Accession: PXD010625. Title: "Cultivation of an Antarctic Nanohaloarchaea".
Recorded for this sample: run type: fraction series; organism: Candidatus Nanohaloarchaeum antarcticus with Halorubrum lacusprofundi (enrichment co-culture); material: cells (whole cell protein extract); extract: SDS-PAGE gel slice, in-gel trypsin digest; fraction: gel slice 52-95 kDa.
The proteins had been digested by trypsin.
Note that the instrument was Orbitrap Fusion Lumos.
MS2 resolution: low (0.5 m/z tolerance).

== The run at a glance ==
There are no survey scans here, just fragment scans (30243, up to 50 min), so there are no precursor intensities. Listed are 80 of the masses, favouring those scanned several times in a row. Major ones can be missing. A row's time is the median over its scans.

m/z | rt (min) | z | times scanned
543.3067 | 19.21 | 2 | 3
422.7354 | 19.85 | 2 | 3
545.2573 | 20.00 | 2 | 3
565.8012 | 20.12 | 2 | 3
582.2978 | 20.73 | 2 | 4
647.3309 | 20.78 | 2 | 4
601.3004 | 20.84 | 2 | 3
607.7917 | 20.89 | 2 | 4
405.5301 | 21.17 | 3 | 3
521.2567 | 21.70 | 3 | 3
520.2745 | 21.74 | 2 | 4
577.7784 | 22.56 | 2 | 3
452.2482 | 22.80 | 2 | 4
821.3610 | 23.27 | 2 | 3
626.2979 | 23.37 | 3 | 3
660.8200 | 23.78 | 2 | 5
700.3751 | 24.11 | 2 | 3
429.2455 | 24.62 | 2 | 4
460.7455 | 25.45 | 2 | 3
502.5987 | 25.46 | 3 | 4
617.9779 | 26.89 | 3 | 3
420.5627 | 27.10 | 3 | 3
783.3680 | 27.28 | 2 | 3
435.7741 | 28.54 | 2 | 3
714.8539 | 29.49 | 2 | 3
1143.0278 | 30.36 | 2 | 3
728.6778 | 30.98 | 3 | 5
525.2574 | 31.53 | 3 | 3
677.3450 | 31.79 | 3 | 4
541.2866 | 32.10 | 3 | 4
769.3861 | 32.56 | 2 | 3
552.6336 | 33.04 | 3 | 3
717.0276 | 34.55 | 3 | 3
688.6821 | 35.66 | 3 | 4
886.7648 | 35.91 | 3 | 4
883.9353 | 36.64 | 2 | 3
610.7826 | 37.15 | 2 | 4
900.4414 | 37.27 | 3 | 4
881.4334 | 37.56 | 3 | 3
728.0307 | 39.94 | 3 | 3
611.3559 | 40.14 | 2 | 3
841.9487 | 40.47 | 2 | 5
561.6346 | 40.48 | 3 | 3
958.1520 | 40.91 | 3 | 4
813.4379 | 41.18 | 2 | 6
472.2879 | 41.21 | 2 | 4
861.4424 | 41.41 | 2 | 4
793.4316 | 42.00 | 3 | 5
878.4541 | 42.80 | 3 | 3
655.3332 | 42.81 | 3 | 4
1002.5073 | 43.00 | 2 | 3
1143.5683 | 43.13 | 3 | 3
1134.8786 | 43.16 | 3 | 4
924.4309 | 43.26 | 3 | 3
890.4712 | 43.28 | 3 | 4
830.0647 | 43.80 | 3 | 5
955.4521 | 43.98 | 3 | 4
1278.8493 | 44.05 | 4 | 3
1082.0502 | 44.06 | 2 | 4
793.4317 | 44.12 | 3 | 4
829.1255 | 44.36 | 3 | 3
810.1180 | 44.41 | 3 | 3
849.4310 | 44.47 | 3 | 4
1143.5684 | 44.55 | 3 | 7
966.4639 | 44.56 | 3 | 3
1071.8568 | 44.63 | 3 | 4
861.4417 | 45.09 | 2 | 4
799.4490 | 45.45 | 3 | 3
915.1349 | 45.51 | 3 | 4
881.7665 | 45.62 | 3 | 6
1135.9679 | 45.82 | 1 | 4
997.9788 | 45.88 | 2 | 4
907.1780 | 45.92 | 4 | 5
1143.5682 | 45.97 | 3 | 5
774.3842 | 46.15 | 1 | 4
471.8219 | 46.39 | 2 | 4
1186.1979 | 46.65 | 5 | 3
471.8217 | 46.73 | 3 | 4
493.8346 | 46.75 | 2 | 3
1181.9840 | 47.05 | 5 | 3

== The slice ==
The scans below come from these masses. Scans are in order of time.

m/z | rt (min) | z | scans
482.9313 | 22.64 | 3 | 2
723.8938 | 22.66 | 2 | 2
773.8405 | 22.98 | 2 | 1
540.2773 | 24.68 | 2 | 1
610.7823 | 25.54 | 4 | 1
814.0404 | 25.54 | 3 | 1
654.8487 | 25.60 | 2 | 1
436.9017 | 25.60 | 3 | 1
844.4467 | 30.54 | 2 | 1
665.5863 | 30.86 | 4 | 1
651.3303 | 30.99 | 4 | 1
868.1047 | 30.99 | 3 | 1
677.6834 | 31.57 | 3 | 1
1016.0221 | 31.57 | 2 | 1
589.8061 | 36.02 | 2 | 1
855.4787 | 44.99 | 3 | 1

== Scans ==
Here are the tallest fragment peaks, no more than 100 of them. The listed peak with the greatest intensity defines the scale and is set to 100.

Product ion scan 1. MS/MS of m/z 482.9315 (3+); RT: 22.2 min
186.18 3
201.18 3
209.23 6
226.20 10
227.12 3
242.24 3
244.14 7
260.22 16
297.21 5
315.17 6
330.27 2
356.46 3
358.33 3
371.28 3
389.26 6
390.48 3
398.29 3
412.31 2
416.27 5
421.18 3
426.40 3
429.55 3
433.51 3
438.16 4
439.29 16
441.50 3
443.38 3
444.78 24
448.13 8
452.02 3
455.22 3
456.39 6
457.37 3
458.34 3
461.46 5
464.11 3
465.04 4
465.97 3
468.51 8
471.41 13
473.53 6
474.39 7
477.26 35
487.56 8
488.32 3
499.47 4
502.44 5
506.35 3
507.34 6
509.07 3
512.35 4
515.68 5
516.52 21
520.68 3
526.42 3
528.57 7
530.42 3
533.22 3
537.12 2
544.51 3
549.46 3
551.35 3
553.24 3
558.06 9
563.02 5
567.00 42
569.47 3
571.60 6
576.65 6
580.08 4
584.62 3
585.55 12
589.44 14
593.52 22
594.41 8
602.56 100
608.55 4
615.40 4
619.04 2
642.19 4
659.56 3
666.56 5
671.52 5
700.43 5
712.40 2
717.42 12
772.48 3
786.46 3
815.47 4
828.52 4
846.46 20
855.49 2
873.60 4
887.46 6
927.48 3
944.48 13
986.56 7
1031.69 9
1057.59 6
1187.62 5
Best match: DKATGKEQSIEIK - 0.99
Fragment matches:
260.22: y_2
389.26: y_3
589.44: y_5
717.42: y_6
846.46: y_7
487.56: y_8++
1031.69: y_9
516.52: y_9++
567.00: y_10++
602.56: y_11++
444.78: y_12+++
244.14: b_2
315.17: b_3
416.27: b_4
1187.62: b_11
242.24: y_2-H2O
371.28: y_3-H2O
558.06: y_10-H2O++
593.52: y_11-H2O++
226.20: b_2-H2O
297.21: b_3-H2O
455.22: b_5-H2O
585.55: b_11-H2O++
477.26: p-H2O+++

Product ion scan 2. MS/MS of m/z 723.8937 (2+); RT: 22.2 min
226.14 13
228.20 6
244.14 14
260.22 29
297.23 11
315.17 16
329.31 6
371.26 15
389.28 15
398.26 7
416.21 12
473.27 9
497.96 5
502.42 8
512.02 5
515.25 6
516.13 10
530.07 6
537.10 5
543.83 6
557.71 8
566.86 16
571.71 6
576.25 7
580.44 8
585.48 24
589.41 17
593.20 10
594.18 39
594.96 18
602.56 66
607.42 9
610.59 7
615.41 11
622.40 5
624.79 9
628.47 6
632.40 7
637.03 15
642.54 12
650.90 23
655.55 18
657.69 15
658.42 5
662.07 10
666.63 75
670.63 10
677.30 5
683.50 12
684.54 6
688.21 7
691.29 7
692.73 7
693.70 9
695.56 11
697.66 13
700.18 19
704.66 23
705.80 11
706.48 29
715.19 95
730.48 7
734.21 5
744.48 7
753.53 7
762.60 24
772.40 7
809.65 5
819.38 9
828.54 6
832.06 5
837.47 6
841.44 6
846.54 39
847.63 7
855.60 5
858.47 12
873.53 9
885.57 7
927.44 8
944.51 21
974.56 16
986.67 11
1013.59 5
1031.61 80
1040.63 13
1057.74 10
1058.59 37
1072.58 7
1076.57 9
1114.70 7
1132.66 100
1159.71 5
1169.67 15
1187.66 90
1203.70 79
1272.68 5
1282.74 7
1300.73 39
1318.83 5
The same neutral mass as scan 1, in a different charge state and at about the same time. Shared peaks include scan 1's b_11, y_2, y_3, y_5, y_7, y_9, y_10++ and y_11++.
Best match: DKATGKEQSIEIK - 0.99
Fragment matches:
260.22: y_2
389.28: y_3
502.42: y_4
589.41: y_5
846.54: y_7
974.56: y_8
1031.61: y_9
1132.66: y_10
566.86: y_10++
1203.70: y_11
602.56: y_11++
666.63: y_12++
244.14: b_2
315.17: b_3
416.21: b_4
473.27: b_5
730.48: b_7
858.47: b_8
1058.59: b_10
1187.66: b_11
1300.73: b_12
650.90: b_12++
371.26: y_3-H2O
828.54: y_7-H2O
1013.59: y_9-H2O
1114.70: y_10-H2O
226.14: b_2-H2O
297.23: b_3-H2O
398.26: b_4-H2O
841.44: b_8-NH3
927.44: b_9-H2O
1040.63: b_10-H2O
1169.67: b_11-H2O
1282.74: b_12-H2O
1159.71: a_11
1272.68: a_12
715.19: p-H2O++
847.63: y_7 M+1

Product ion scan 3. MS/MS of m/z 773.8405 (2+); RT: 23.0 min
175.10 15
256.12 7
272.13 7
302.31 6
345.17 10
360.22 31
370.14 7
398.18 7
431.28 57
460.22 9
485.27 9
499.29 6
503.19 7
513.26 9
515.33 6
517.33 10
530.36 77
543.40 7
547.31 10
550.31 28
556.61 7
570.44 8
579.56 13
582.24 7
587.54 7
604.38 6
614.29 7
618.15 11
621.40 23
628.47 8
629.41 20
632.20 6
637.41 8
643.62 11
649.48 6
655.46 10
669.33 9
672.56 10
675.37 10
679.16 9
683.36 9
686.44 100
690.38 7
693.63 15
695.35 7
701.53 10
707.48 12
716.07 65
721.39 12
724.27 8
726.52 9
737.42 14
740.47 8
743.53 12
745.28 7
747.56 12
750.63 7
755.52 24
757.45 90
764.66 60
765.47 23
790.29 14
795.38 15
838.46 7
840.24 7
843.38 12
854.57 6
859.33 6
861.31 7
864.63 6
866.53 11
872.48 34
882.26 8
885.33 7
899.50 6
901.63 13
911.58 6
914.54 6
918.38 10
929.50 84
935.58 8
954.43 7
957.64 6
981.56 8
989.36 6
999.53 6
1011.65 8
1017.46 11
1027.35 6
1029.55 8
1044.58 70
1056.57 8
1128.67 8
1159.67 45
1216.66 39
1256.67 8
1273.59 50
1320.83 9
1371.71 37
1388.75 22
Best match: ASDGGDDGDAGVVAGGAR - 0.99
Fragment matches:
175.10: y_1
360.22: y_4
431.28: y_5
530.36: y_6
629.41: y_7
686.44: y_8
757.45: y_9
872.48: y_10
929.50: y_11
1044.58: y_12
1159.67: y_13
1216.66: y_14
1273.59: y_15
637.41: y_15++
1388.75: y_16
503.19: b_6
618.15: b_7
675.37: b_8
790.29: b_9
861.31: b_10
918.38: b_11
1017.46: b_12
669.33: y_8-NH3
740.47: y_9-NH3
854.57: y_10-H2O
911.58: y_11-H2O
1256.67: y_15-NH3
256.12: b_3-H2O
370.14: b_5-H2O
485.27: b_6-H2O
843.38: b_10-H2O
999.53: b_12-H2O
764.66: p-H2O++

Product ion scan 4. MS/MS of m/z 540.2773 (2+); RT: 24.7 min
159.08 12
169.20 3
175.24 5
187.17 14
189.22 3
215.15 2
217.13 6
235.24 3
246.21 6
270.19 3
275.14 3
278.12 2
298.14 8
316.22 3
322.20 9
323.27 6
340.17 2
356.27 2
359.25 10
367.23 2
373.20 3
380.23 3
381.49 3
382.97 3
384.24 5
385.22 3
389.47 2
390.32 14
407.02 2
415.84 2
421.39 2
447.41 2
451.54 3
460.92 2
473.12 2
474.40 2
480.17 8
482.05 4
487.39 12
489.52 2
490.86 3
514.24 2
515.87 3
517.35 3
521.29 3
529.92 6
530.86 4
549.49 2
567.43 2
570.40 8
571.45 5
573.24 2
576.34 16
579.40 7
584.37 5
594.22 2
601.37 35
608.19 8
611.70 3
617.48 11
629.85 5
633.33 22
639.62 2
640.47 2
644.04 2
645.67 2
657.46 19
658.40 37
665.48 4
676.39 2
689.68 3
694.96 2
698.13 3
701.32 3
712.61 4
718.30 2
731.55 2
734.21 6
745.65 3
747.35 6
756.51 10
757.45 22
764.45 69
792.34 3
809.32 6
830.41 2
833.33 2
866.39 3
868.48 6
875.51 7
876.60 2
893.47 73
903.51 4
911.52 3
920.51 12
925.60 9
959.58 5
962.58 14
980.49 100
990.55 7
Best match: VSEYNQLAR - 0.99
Fragment matches:
175.24: y_1
246.21: y_2
359.25: y_3
487.39: y_4
601.37: y_5
764.45: y_6
893.47: y_7
980.49: y_8
187.17: b_2
316.22: b_3
584.37: y_5-NH3
875.51: y_7-H2O
962.58: y_8-H2O
169.20: b_2-H2O
298.14: b_3-H2O
576.34: b_5-NH3
159.08: a_2
876.60: y_7-H2O M+1

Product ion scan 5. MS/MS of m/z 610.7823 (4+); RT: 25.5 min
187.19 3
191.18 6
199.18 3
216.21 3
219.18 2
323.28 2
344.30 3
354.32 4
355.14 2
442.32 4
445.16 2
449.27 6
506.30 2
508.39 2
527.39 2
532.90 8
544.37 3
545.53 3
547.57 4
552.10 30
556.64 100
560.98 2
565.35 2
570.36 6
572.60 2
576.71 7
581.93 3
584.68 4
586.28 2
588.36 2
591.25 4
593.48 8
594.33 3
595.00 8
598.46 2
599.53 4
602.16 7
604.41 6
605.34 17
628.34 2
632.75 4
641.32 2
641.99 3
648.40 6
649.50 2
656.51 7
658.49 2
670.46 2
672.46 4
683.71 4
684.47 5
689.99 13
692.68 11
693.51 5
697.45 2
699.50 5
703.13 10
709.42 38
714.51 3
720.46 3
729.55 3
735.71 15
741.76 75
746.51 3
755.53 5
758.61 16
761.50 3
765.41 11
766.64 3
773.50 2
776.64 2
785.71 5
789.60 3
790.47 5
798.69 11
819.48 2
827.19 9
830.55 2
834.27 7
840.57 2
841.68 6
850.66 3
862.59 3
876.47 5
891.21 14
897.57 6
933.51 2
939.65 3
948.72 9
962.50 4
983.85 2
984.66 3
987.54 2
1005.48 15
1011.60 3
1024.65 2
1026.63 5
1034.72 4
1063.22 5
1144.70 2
Best match: AFPGTADGAHMSTGLEHDEQGRR - 0.99
Fragment matches:
692.68: y_12++
758.61: y_13++
827.19: y_14++
891.21: y_16++
948.72: y_17++
689.99: y_19+++
709.42: y_20+++
741.76: y_21+++
219.18: b_2
703.13: y_20-H2O+++
735.71: y_21-H2O+++ or y_21-NH3+++

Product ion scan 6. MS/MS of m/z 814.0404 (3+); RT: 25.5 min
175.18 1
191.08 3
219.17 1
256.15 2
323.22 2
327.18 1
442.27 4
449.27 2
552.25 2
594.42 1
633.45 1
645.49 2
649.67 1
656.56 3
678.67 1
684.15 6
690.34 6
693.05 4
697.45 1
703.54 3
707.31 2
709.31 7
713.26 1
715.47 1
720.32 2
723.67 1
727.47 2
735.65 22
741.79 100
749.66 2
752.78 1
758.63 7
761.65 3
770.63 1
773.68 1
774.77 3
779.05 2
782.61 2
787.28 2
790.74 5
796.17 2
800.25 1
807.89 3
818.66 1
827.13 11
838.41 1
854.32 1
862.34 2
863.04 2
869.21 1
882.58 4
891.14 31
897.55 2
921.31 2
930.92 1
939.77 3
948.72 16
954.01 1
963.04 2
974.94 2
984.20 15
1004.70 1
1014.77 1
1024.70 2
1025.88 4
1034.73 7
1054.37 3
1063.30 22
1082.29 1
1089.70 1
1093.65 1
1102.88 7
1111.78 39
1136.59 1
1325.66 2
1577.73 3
The same neutral mass as scan 5, at another charge and at about the same time. Recurring here: scan 5's y_12++, y_13++, y_14++, y_16++, y_17++, y_20+++ and y_21+++.
Best match: AFPGTADGAHMSTGLEHDEQGRR - 0.99
Fragment matches:
645.49: y_5
323.22: y_5++
449.27: y_7++
693.05: y_12++
758.63: y_13++
827.13: y_14++
891.14: y_16++
948.72: y_17++
984.20: y_18++
656.56: y_18+++
1034.73: y_19++
1063.30: y_20++
709.31: y_20+++
1111.78: y_21++
741.79: y_21+++
735.65: y_21-H2O+++
191.08: a_2

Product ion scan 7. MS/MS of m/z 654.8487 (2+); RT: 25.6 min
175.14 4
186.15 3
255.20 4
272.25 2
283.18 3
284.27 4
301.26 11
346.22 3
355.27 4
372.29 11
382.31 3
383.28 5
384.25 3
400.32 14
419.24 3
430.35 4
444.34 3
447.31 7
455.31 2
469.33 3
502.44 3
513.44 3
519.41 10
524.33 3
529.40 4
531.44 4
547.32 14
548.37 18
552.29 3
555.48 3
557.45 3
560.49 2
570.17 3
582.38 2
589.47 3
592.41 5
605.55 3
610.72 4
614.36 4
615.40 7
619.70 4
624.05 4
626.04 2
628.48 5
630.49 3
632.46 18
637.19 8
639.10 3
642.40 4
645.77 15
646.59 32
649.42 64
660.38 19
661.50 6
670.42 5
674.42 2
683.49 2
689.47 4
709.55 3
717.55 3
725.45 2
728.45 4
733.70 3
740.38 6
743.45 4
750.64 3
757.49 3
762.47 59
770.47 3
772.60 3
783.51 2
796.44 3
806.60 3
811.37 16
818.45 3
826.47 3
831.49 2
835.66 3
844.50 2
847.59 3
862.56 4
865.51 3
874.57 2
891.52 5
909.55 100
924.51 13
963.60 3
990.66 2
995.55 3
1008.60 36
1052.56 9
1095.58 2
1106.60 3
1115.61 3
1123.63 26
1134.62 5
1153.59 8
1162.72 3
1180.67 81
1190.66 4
Best match: KGDVFITTTGNR - 0.99
Fragment matches:
175.14: y_1
346.22: y_3
447.31: y_4
548.37: y_5
649.42: y_6
762.47: y_7
909.55: y_8
1008.60: y_9
1123.63: y_10
1180.67: y_11
186.15: b_2
301.26: b_3
400.32: b_4
547.32: b_5
660.38: b_6
862.56: b_8
963.60: b_9
1134.62: b_11
272.25: y_2-NH3
891.52: y_8-H2O
990.66: y_9-H2O
1162.72: y_11-H2O
283.18: b_3-H2O
284.27: b_3-NH3
382.31: b_4-H2O
383.28: b_4-NH3
529.40: b_5-H2O
642.40: b_6-H2O
743.45: b_7-H2O
844.50: b_8-H2O
372.29: a_4
519.41: a_5
632.46: a_6 or y_6-NH3
645.77: p-H2O++
661.50: b_6 M+1

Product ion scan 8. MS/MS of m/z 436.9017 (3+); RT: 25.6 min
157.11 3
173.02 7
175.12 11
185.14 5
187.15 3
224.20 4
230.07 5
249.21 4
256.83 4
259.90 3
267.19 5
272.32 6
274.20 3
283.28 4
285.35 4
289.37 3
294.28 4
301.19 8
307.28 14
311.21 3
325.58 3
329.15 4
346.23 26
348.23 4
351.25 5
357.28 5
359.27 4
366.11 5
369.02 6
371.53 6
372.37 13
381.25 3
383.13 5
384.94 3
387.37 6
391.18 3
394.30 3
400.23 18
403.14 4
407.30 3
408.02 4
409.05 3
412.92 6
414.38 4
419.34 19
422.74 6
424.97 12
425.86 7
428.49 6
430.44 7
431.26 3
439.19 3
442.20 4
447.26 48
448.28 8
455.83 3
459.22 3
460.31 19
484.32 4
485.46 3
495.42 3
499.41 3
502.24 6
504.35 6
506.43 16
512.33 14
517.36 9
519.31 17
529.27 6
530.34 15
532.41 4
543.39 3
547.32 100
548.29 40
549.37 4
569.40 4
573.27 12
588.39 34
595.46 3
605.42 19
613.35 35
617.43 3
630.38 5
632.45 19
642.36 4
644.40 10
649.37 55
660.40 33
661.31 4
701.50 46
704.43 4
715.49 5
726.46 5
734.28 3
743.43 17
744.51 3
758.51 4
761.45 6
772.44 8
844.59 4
The same neutral mass as scan 7, at another charge and at about the same time. The peaks in common include scan 7's b_4, b_5, b_6, y_1, y_3, y_4, y_5 and y_6.
Best match: KGDVFITTTGNR - 0.99
Fragment matches:
175.12: y_1
346.23: y_3
447.26: y_4
548.29: y_5
649.37: y_6
301.19: b_3
400.23: b_4
547.32: b_5
660.40: b_6
761.45: b_7
743.43: b_7-H2O
372.37: b_7-H2O++
519.31: a_5
530.34: b_5-NH3 or y_5-H2O
448.28: y_4 M+1
549.37: y_5 M+1
661.31: b_6 M+1
744.51: b_7-H2O M+1

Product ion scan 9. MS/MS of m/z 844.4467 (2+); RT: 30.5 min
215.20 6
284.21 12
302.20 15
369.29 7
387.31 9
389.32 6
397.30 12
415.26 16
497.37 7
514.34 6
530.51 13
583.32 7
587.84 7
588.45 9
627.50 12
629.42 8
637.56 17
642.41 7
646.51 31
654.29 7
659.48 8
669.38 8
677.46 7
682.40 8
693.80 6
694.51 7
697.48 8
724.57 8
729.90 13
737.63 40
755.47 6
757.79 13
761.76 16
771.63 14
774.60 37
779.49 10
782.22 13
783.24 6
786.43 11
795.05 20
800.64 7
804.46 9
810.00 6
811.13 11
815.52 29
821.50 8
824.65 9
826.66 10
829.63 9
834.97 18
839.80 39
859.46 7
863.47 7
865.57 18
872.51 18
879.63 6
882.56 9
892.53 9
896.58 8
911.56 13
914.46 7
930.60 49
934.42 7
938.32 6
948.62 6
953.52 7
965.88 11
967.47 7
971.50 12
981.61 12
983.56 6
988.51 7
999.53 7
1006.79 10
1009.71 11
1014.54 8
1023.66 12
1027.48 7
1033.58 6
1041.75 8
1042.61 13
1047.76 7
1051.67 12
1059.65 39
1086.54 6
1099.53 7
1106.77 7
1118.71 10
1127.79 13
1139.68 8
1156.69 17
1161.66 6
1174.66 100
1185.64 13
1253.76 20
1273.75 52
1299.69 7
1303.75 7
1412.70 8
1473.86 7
Best match: VDSLVDEGVKGAETIR - 0.99
Fragment matches:
389.32: y_3
646.51: y_6
774.60: y_7
930.60: y_9
1059.65: y_10
530.51: y_10++
1174.66: y_11
587.84: y_11++
1273.75: y_12
637.56: y_12++
1473.86: y_14
737.63: y_14++
795.05: y_15++
215.20: b_2
302.20: b_3
415.26: b_4
514.34: b_5
815.52: b_8
914.46: b_9
1042.61: b_10
1099.53: b_11
1299.69: b_13
1041.75: y_10-H2O
1156.69: y_11-H2O
284.21: b_3-H2O
397.30: b_4-H2O
497.37: b_5-NH3
896.58: b_9-H2O
387.31: a_4

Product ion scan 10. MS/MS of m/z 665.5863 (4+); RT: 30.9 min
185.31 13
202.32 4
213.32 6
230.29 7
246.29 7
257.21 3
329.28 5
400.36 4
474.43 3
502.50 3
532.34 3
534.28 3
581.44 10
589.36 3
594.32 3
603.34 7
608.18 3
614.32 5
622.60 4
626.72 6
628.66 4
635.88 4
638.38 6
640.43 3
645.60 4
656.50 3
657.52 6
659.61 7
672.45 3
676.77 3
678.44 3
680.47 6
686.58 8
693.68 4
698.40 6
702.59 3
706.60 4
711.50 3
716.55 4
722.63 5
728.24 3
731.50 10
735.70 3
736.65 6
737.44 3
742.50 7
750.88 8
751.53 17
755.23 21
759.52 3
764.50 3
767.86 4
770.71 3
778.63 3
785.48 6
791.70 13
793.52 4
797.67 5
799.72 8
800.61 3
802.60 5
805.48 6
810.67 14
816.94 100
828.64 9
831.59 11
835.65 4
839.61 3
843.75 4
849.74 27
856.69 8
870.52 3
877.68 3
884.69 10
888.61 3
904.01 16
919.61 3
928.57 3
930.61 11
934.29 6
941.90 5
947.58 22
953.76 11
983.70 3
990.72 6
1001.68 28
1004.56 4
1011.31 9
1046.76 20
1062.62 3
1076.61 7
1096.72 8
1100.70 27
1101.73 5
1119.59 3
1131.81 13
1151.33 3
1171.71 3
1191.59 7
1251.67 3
Best match: IVGQAVADHLAAAGH(+57.02)DEPVAVGYDAR - 0.40 / IVGQAVADHLAAAGHD(+57.02)EPVAVGYDAR - 0.10 / IVGQAVADH(+57.02)LAAAGHDEPVAVGYDAR - 0.10 / something unlisted - 0.40
Fragment matches for the leading candidate:
246.29: y_2
581.44: y_5
680.47: y_6
751.53: y_7
947.58: y_9
1076.61: y_10
1191.59: y_11
828.64: y_16++
953.76: y_18++
1011.31: y_19++
1046.76: y_20++
731.50: y_21+++
1131.81: y_22++
849.74: y_25+++
213.32: b_2
1004.56: b_10
930.61: y_9-NH3
810.67: y_24-H2O+++
185.31: a_2

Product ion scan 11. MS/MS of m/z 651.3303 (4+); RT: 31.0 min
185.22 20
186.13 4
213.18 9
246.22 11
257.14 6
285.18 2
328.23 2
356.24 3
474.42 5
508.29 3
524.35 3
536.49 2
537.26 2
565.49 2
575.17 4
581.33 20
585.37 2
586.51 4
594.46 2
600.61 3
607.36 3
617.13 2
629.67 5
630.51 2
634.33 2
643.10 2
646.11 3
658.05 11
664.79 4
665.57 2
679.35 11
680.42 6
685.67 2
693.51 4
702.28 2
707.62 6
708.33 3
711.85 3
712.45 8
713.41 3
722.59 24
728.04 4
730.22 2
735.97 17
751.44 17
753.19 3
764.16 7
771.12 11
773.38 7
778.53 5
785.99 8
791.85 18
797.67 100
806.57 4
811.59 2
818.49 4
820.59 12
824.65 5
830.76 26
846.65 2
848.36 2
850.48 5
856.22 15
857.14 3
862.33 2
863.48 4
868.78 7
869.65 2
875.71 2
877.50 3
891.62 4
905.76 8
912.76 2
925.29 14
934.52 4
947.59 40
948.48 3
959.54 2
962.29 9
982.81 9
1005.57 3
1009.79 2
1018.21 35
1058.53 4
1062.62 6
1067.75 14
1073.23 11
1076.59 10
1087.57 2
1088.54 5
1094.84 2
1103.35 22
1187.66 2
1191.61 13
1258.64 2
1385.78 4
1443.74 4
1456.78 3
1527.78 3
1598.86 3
Best match: IVGQAVADHLAAAGHDEPVAVGYDAR - 0.99
Fragment matches:
246.22: y_2
524.35: y_4
581.33: y_5
751.44: y_7
850.48: y_8
947.59: y_9
474.42: y_9++
1076.59: y_10
1191.61: y_11
1385.78: y_13
693.51: y_13++
1456.78: y_14
1527.78: y_15
1598.86: y_16
856.22: y_17++
925.29: y_18++
982.81: y_19++
1018.21: y_20++
679.35: y_20+++
1067.75: y_21++
1103.35: y_22++
735.97: y_22+++
797.67: y_24+++
830.76: y_25+++
213.18: b_2
891.62: b_9
962.29: b_20++
185.22: a_2
948.48: y_9 M+1

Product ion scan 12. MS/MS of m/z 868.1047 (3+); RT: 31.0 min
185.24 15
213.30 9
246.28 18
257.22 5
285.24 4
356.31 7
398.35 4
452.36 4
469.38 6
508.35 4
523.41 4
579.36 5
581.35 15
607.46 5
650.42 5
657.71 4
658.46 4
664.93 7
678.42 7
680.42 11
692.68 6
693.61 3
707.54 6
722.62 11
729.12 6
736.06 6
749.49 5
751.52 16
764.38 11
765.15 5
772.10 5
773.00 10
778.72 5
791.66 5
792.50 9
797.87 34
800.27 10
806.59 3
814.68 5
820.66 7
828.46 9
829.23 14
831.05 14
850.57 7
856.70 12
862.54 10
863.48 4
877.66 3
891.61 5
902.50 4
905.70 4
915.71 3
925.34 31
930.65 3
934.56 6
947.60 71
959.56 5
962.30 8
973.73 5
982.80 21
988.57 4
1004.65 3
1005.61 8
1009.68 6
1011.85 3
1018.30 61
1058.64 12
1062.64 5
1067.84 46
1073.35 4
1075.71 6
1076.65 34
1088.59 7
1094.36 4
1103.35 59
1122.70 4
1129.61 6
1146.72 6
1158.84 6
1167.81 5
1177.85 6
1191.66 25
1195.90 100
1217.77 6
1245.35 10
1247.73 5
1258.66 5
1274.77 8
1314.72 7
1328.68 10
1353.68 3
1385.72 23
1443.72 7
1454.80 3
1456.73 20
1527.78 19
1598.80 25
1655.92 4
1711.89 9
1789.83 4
Same neutral mass as scan 11, in a different charge state and at about the same time. Recurring here: scan 11's y_16, y_17++, y_18++, y_19++, y_20++, y_21++, y_22++ and y_24+++.
Best match: IVGQAVADHLAAAGHDEPVAVGYDAR - 0.99
Fragment matches:
246.28: y_2
581.35: y_5
680.42: y_6
751.52: y_7
850.57: y_8
947.60: y_9
1076.65: y_10
1191.66: y_11
1328.68: y_12
664.93: y_12++
1385.72: y_13
1456.73: y_14
729.12: y_14++
1527.78: y_15
1598.80: y_16
800.27: y_16++
1711.89: y_17
856.70: y_17++
925.34: y_18++
982.80: y_19++
1018.30: y_20++
1067.84: y_21++
1103.35: y_22++
1195.90: y_24++
797.87: y_24+++
1245.35: y_25++
213.30: b_2
398.35: b_4
469.38: b_5
891.61: b_9
1004.65: b_10
1075.71: b_11
1146.72: b_12
1217.77: b_13
1274.77: b_14
1655.92: b_17
828.46: b_17++
962.30: b_20++
1011.85: b_21++
930.65: y_9-NH3
452.36: b_5-NH3
185.24: a_2
764.38: y_15++ or b_16++
1058.64: b_11-NH3 or y_10-H2O
862.54: p-H2O+++

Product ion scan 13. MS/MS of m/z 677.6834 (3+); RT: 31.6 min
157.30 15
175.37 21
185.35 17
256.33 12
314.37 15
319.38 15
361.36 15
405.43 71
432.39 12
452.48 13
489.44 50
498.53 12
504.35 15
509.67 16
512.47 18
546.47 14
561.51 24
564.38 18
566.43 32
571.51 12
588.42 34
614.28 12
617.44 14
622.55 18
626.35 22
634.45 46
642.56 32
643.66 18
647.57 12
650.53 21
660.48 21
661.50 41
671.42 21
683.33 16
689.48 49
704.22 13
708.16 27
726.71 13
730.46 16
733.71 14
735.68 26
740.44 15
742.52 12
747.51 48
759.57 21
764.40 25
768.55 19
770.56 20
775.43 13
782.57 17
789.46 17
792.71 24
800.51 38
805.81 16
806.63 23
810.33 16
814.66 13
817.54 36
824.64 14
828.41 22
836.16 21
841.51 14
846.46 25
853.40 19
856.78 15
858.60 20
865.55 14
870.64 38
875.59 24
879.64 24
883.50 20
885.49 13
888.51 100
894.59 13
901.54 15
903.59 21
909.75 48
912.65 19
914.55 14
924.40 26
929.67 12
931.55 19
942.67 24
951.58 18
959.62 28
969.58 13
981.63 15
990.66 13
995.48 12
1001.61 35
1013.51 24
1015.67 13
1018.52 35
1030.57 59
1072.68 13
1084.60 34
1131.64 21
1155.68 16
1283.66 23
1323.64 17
Best match: AIAAGNTTSNEIAQTVGIDGK - 0.99
Fragment matches:
319.38: y_3
432.39: y_4
489.44: y_5
588.42: y_6
689.48: y_7
817.54: y_8
888.51: y_9
1001.61: y_10
824.64: y_16++
256.33: b_3
901.54: b_10
1030.57: b_11
800.51: b_17++
914.55: b_19++
671.42: y_7-H2O
883.50: b_10-H2O

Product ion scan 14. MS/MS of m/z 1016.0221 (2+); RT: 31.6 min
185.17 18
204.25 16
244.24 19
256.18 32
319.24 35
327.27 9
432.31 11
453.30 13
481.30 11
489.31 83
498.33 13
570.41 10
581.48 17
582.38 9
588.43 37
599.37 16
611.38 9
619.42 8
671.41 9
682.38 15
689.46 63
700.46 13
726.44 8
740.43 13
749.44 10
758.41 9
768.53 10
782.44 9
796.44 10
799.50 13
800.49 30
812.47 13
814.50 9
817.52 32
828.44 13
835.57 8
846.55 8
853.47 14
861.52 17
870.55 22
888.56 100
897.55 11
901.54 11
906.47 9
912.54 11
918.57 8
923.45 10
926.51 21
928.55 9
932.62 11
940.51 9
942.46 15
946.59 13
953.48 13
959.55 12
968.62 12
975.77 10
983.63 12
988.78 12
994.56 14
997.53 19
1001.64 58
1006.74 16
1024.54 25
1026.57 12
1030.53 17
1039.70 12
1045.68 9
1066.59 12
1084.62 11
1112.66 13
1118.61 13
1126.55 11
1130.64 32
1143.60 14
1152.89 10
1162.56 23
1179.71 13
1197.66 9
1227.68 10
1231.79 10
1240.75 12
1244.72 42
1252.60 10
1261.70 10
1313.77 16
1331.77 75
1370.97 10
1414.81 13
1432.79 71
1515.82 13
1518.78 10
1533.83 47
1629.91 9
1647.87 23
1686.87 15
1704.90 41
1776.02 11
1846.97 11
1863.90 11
Same neutral mass as scan 13, at another charge and at about the same time. Recurring here: that scan's y_3, y_4, y_5, y_6, y_7, y_8, y_9 and y_10.
Best match: AIAAGNTTSNEIAQTVGIDGK - 0.99
Fragment matches:
204.25: y_2
319.24: y_3
432.31: y_4
489.31: y_5
588.43: y_6
689.46: y_7
817.52: y_8
888.56: y_9
1001.64: y_10
1130.64: y_11
1244.72: y_12
1331.77: y_13
1432.79: y_14
1533.83: y_15
1647.87: y_16
1704.90: y_17
1776.02: y_18
1846.97: y_19
185.17: b_2
256.18: b_3
327.27: b_4
498.33: b_6
599.37: b_7
700.46: b_8
901.54: b_10
1030.53: b_11
1143.60: b_12
570.41: y_6-H2O
671.41: y_7-H2O
799.50: y_8-H2O
800.49: y_8-NH3
870.55: y_9-H2O
983.63: y_10-H2O
1112.66: y_11-H2O
1227.68: y_12-NH3
1313.77: y_13-H2O
1414.81: y_14-H2O
1515.82: y_15-H2O
1629.91: y_16-H2O
1686.87: y_17-H2O
481.30: b_6-NH3
682.38: b_8-H2O
1126.55: b_12-NH3
1197.66: b_13-NH3

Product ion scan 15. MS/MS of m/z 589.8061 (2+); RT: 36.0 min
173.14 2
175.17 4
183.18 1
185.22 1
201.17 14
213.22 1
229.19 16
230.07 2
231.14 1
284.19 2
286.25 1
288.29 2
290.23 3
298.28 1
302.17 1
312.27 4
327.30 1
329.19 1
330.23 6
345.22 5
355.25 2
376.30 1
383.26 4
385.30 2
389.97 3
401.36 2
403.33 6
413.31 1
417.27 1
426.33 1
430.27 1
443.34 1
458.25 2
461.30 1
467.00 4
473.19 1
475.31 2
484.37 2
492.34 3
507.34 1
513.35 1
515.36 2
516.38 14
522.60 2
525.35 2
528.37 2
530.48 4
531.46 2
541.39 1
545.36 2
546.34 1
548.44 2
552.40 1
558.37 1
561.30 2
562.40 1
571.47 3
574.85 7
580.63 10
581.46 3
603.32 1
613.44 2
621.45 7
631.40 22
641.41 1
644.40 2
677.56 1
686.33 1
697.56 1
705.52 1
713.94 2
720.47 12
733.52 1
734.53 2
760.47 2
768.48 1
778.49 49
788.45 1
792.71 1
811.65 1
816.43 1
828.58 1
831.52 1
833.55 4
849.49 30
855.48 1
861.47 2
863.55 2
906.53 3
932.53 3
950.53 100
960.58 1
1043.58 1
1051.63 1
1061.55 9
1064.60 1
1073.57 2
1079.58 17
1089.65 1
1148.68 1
Best match: VETAFDLLDR - 0.99
Fragment matches:
175.17: y_1
290.23: y_2
403.33: y_3
516.38: y_4
631.40: y_5
778.49: y_6
389.97: y_6++
849.49: y_7
950.53: y_8
1079.58: y_9
229.19: b_2
330.23: b_3
932.53: y_8-H2O
1061.55: y_9-H2O
312.27: b_3-H2O
383.26: b_4-H2O
201.17: a_2
861.47: a_8
580.63: p-H2O++

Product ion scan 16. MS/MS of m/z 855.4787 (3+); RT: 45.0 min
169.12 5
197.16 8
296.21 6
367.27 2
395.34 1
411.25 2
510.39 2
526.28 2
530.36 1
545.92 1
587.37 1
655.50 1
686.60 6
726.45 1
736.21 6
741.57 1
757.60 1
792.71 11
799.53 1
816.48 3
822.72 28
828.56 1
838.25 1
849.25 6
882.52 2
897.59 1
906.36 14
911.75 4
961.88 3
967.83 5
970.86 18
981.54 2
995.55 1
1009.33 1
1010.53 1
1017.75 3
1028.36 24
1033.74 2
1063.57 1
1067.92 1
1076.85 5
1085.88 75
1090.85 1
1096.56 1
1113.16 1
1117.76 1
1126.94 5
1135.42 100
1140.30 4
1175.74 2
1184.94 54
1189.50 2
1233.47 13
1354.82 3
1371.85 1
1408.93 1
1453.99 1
Best match: VPVVDDENLLVGLVTMQGILQRR - 0.99
Fragment matches:
686.60: y_12++
792.71: y_14++
849.25: y_15++
906.36: y_16++
970.86: y_17++
1028.36: y_18++
1085.88: y_19++
1135.42: y_20++
1184.94: y_21++
1233.47: y_22++
822.72: y_22+++
197.16: b_2
296.21: b_3
1354.82: y_12-NH3
169.12: a_2

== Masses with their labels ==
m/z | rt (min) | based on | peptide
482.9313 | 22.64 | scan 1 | DKATGKEQSIEIK
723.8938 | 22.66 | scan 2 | DKATGKEQSIEIK
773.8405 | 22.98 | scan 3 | ASDGGDDGDAGVVAGGAR
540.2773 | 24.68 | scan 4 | VSEYNQLAR
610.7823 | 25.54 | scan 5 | AFPGTADGAHMSTGLEHDEQGRR
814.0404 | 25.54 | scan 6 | AFPGTADGAHMSTGLEHDEQGRR
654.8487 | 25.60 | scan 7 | KGDVFITTTGNR
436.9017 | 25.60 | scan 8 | KGDVFITTTGNR
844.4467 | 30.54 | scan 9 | VDSLVDEGVKGAETIR
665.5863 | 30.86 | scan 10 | IVGQAVADHLAAAGH(+57.02)DEPVAVGYDAR (only a guess)
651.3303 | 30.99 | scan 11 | IVGQAVADHLAAAGHDEPVAVGYDAR
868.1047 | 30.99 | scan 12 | IVGQAVADHLAAAGHDEPVAVGYDAR
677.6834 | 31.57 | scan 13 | AIAAGNTTSNEIAQTVGIDGK
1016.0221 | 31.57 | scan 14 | AIAAGNTTSNEIAQTVGIDGK
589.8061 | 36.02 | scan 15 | VETAFDLLDR
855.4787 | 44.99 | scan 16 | VPVVDDENLLVGLVTMQGILQRR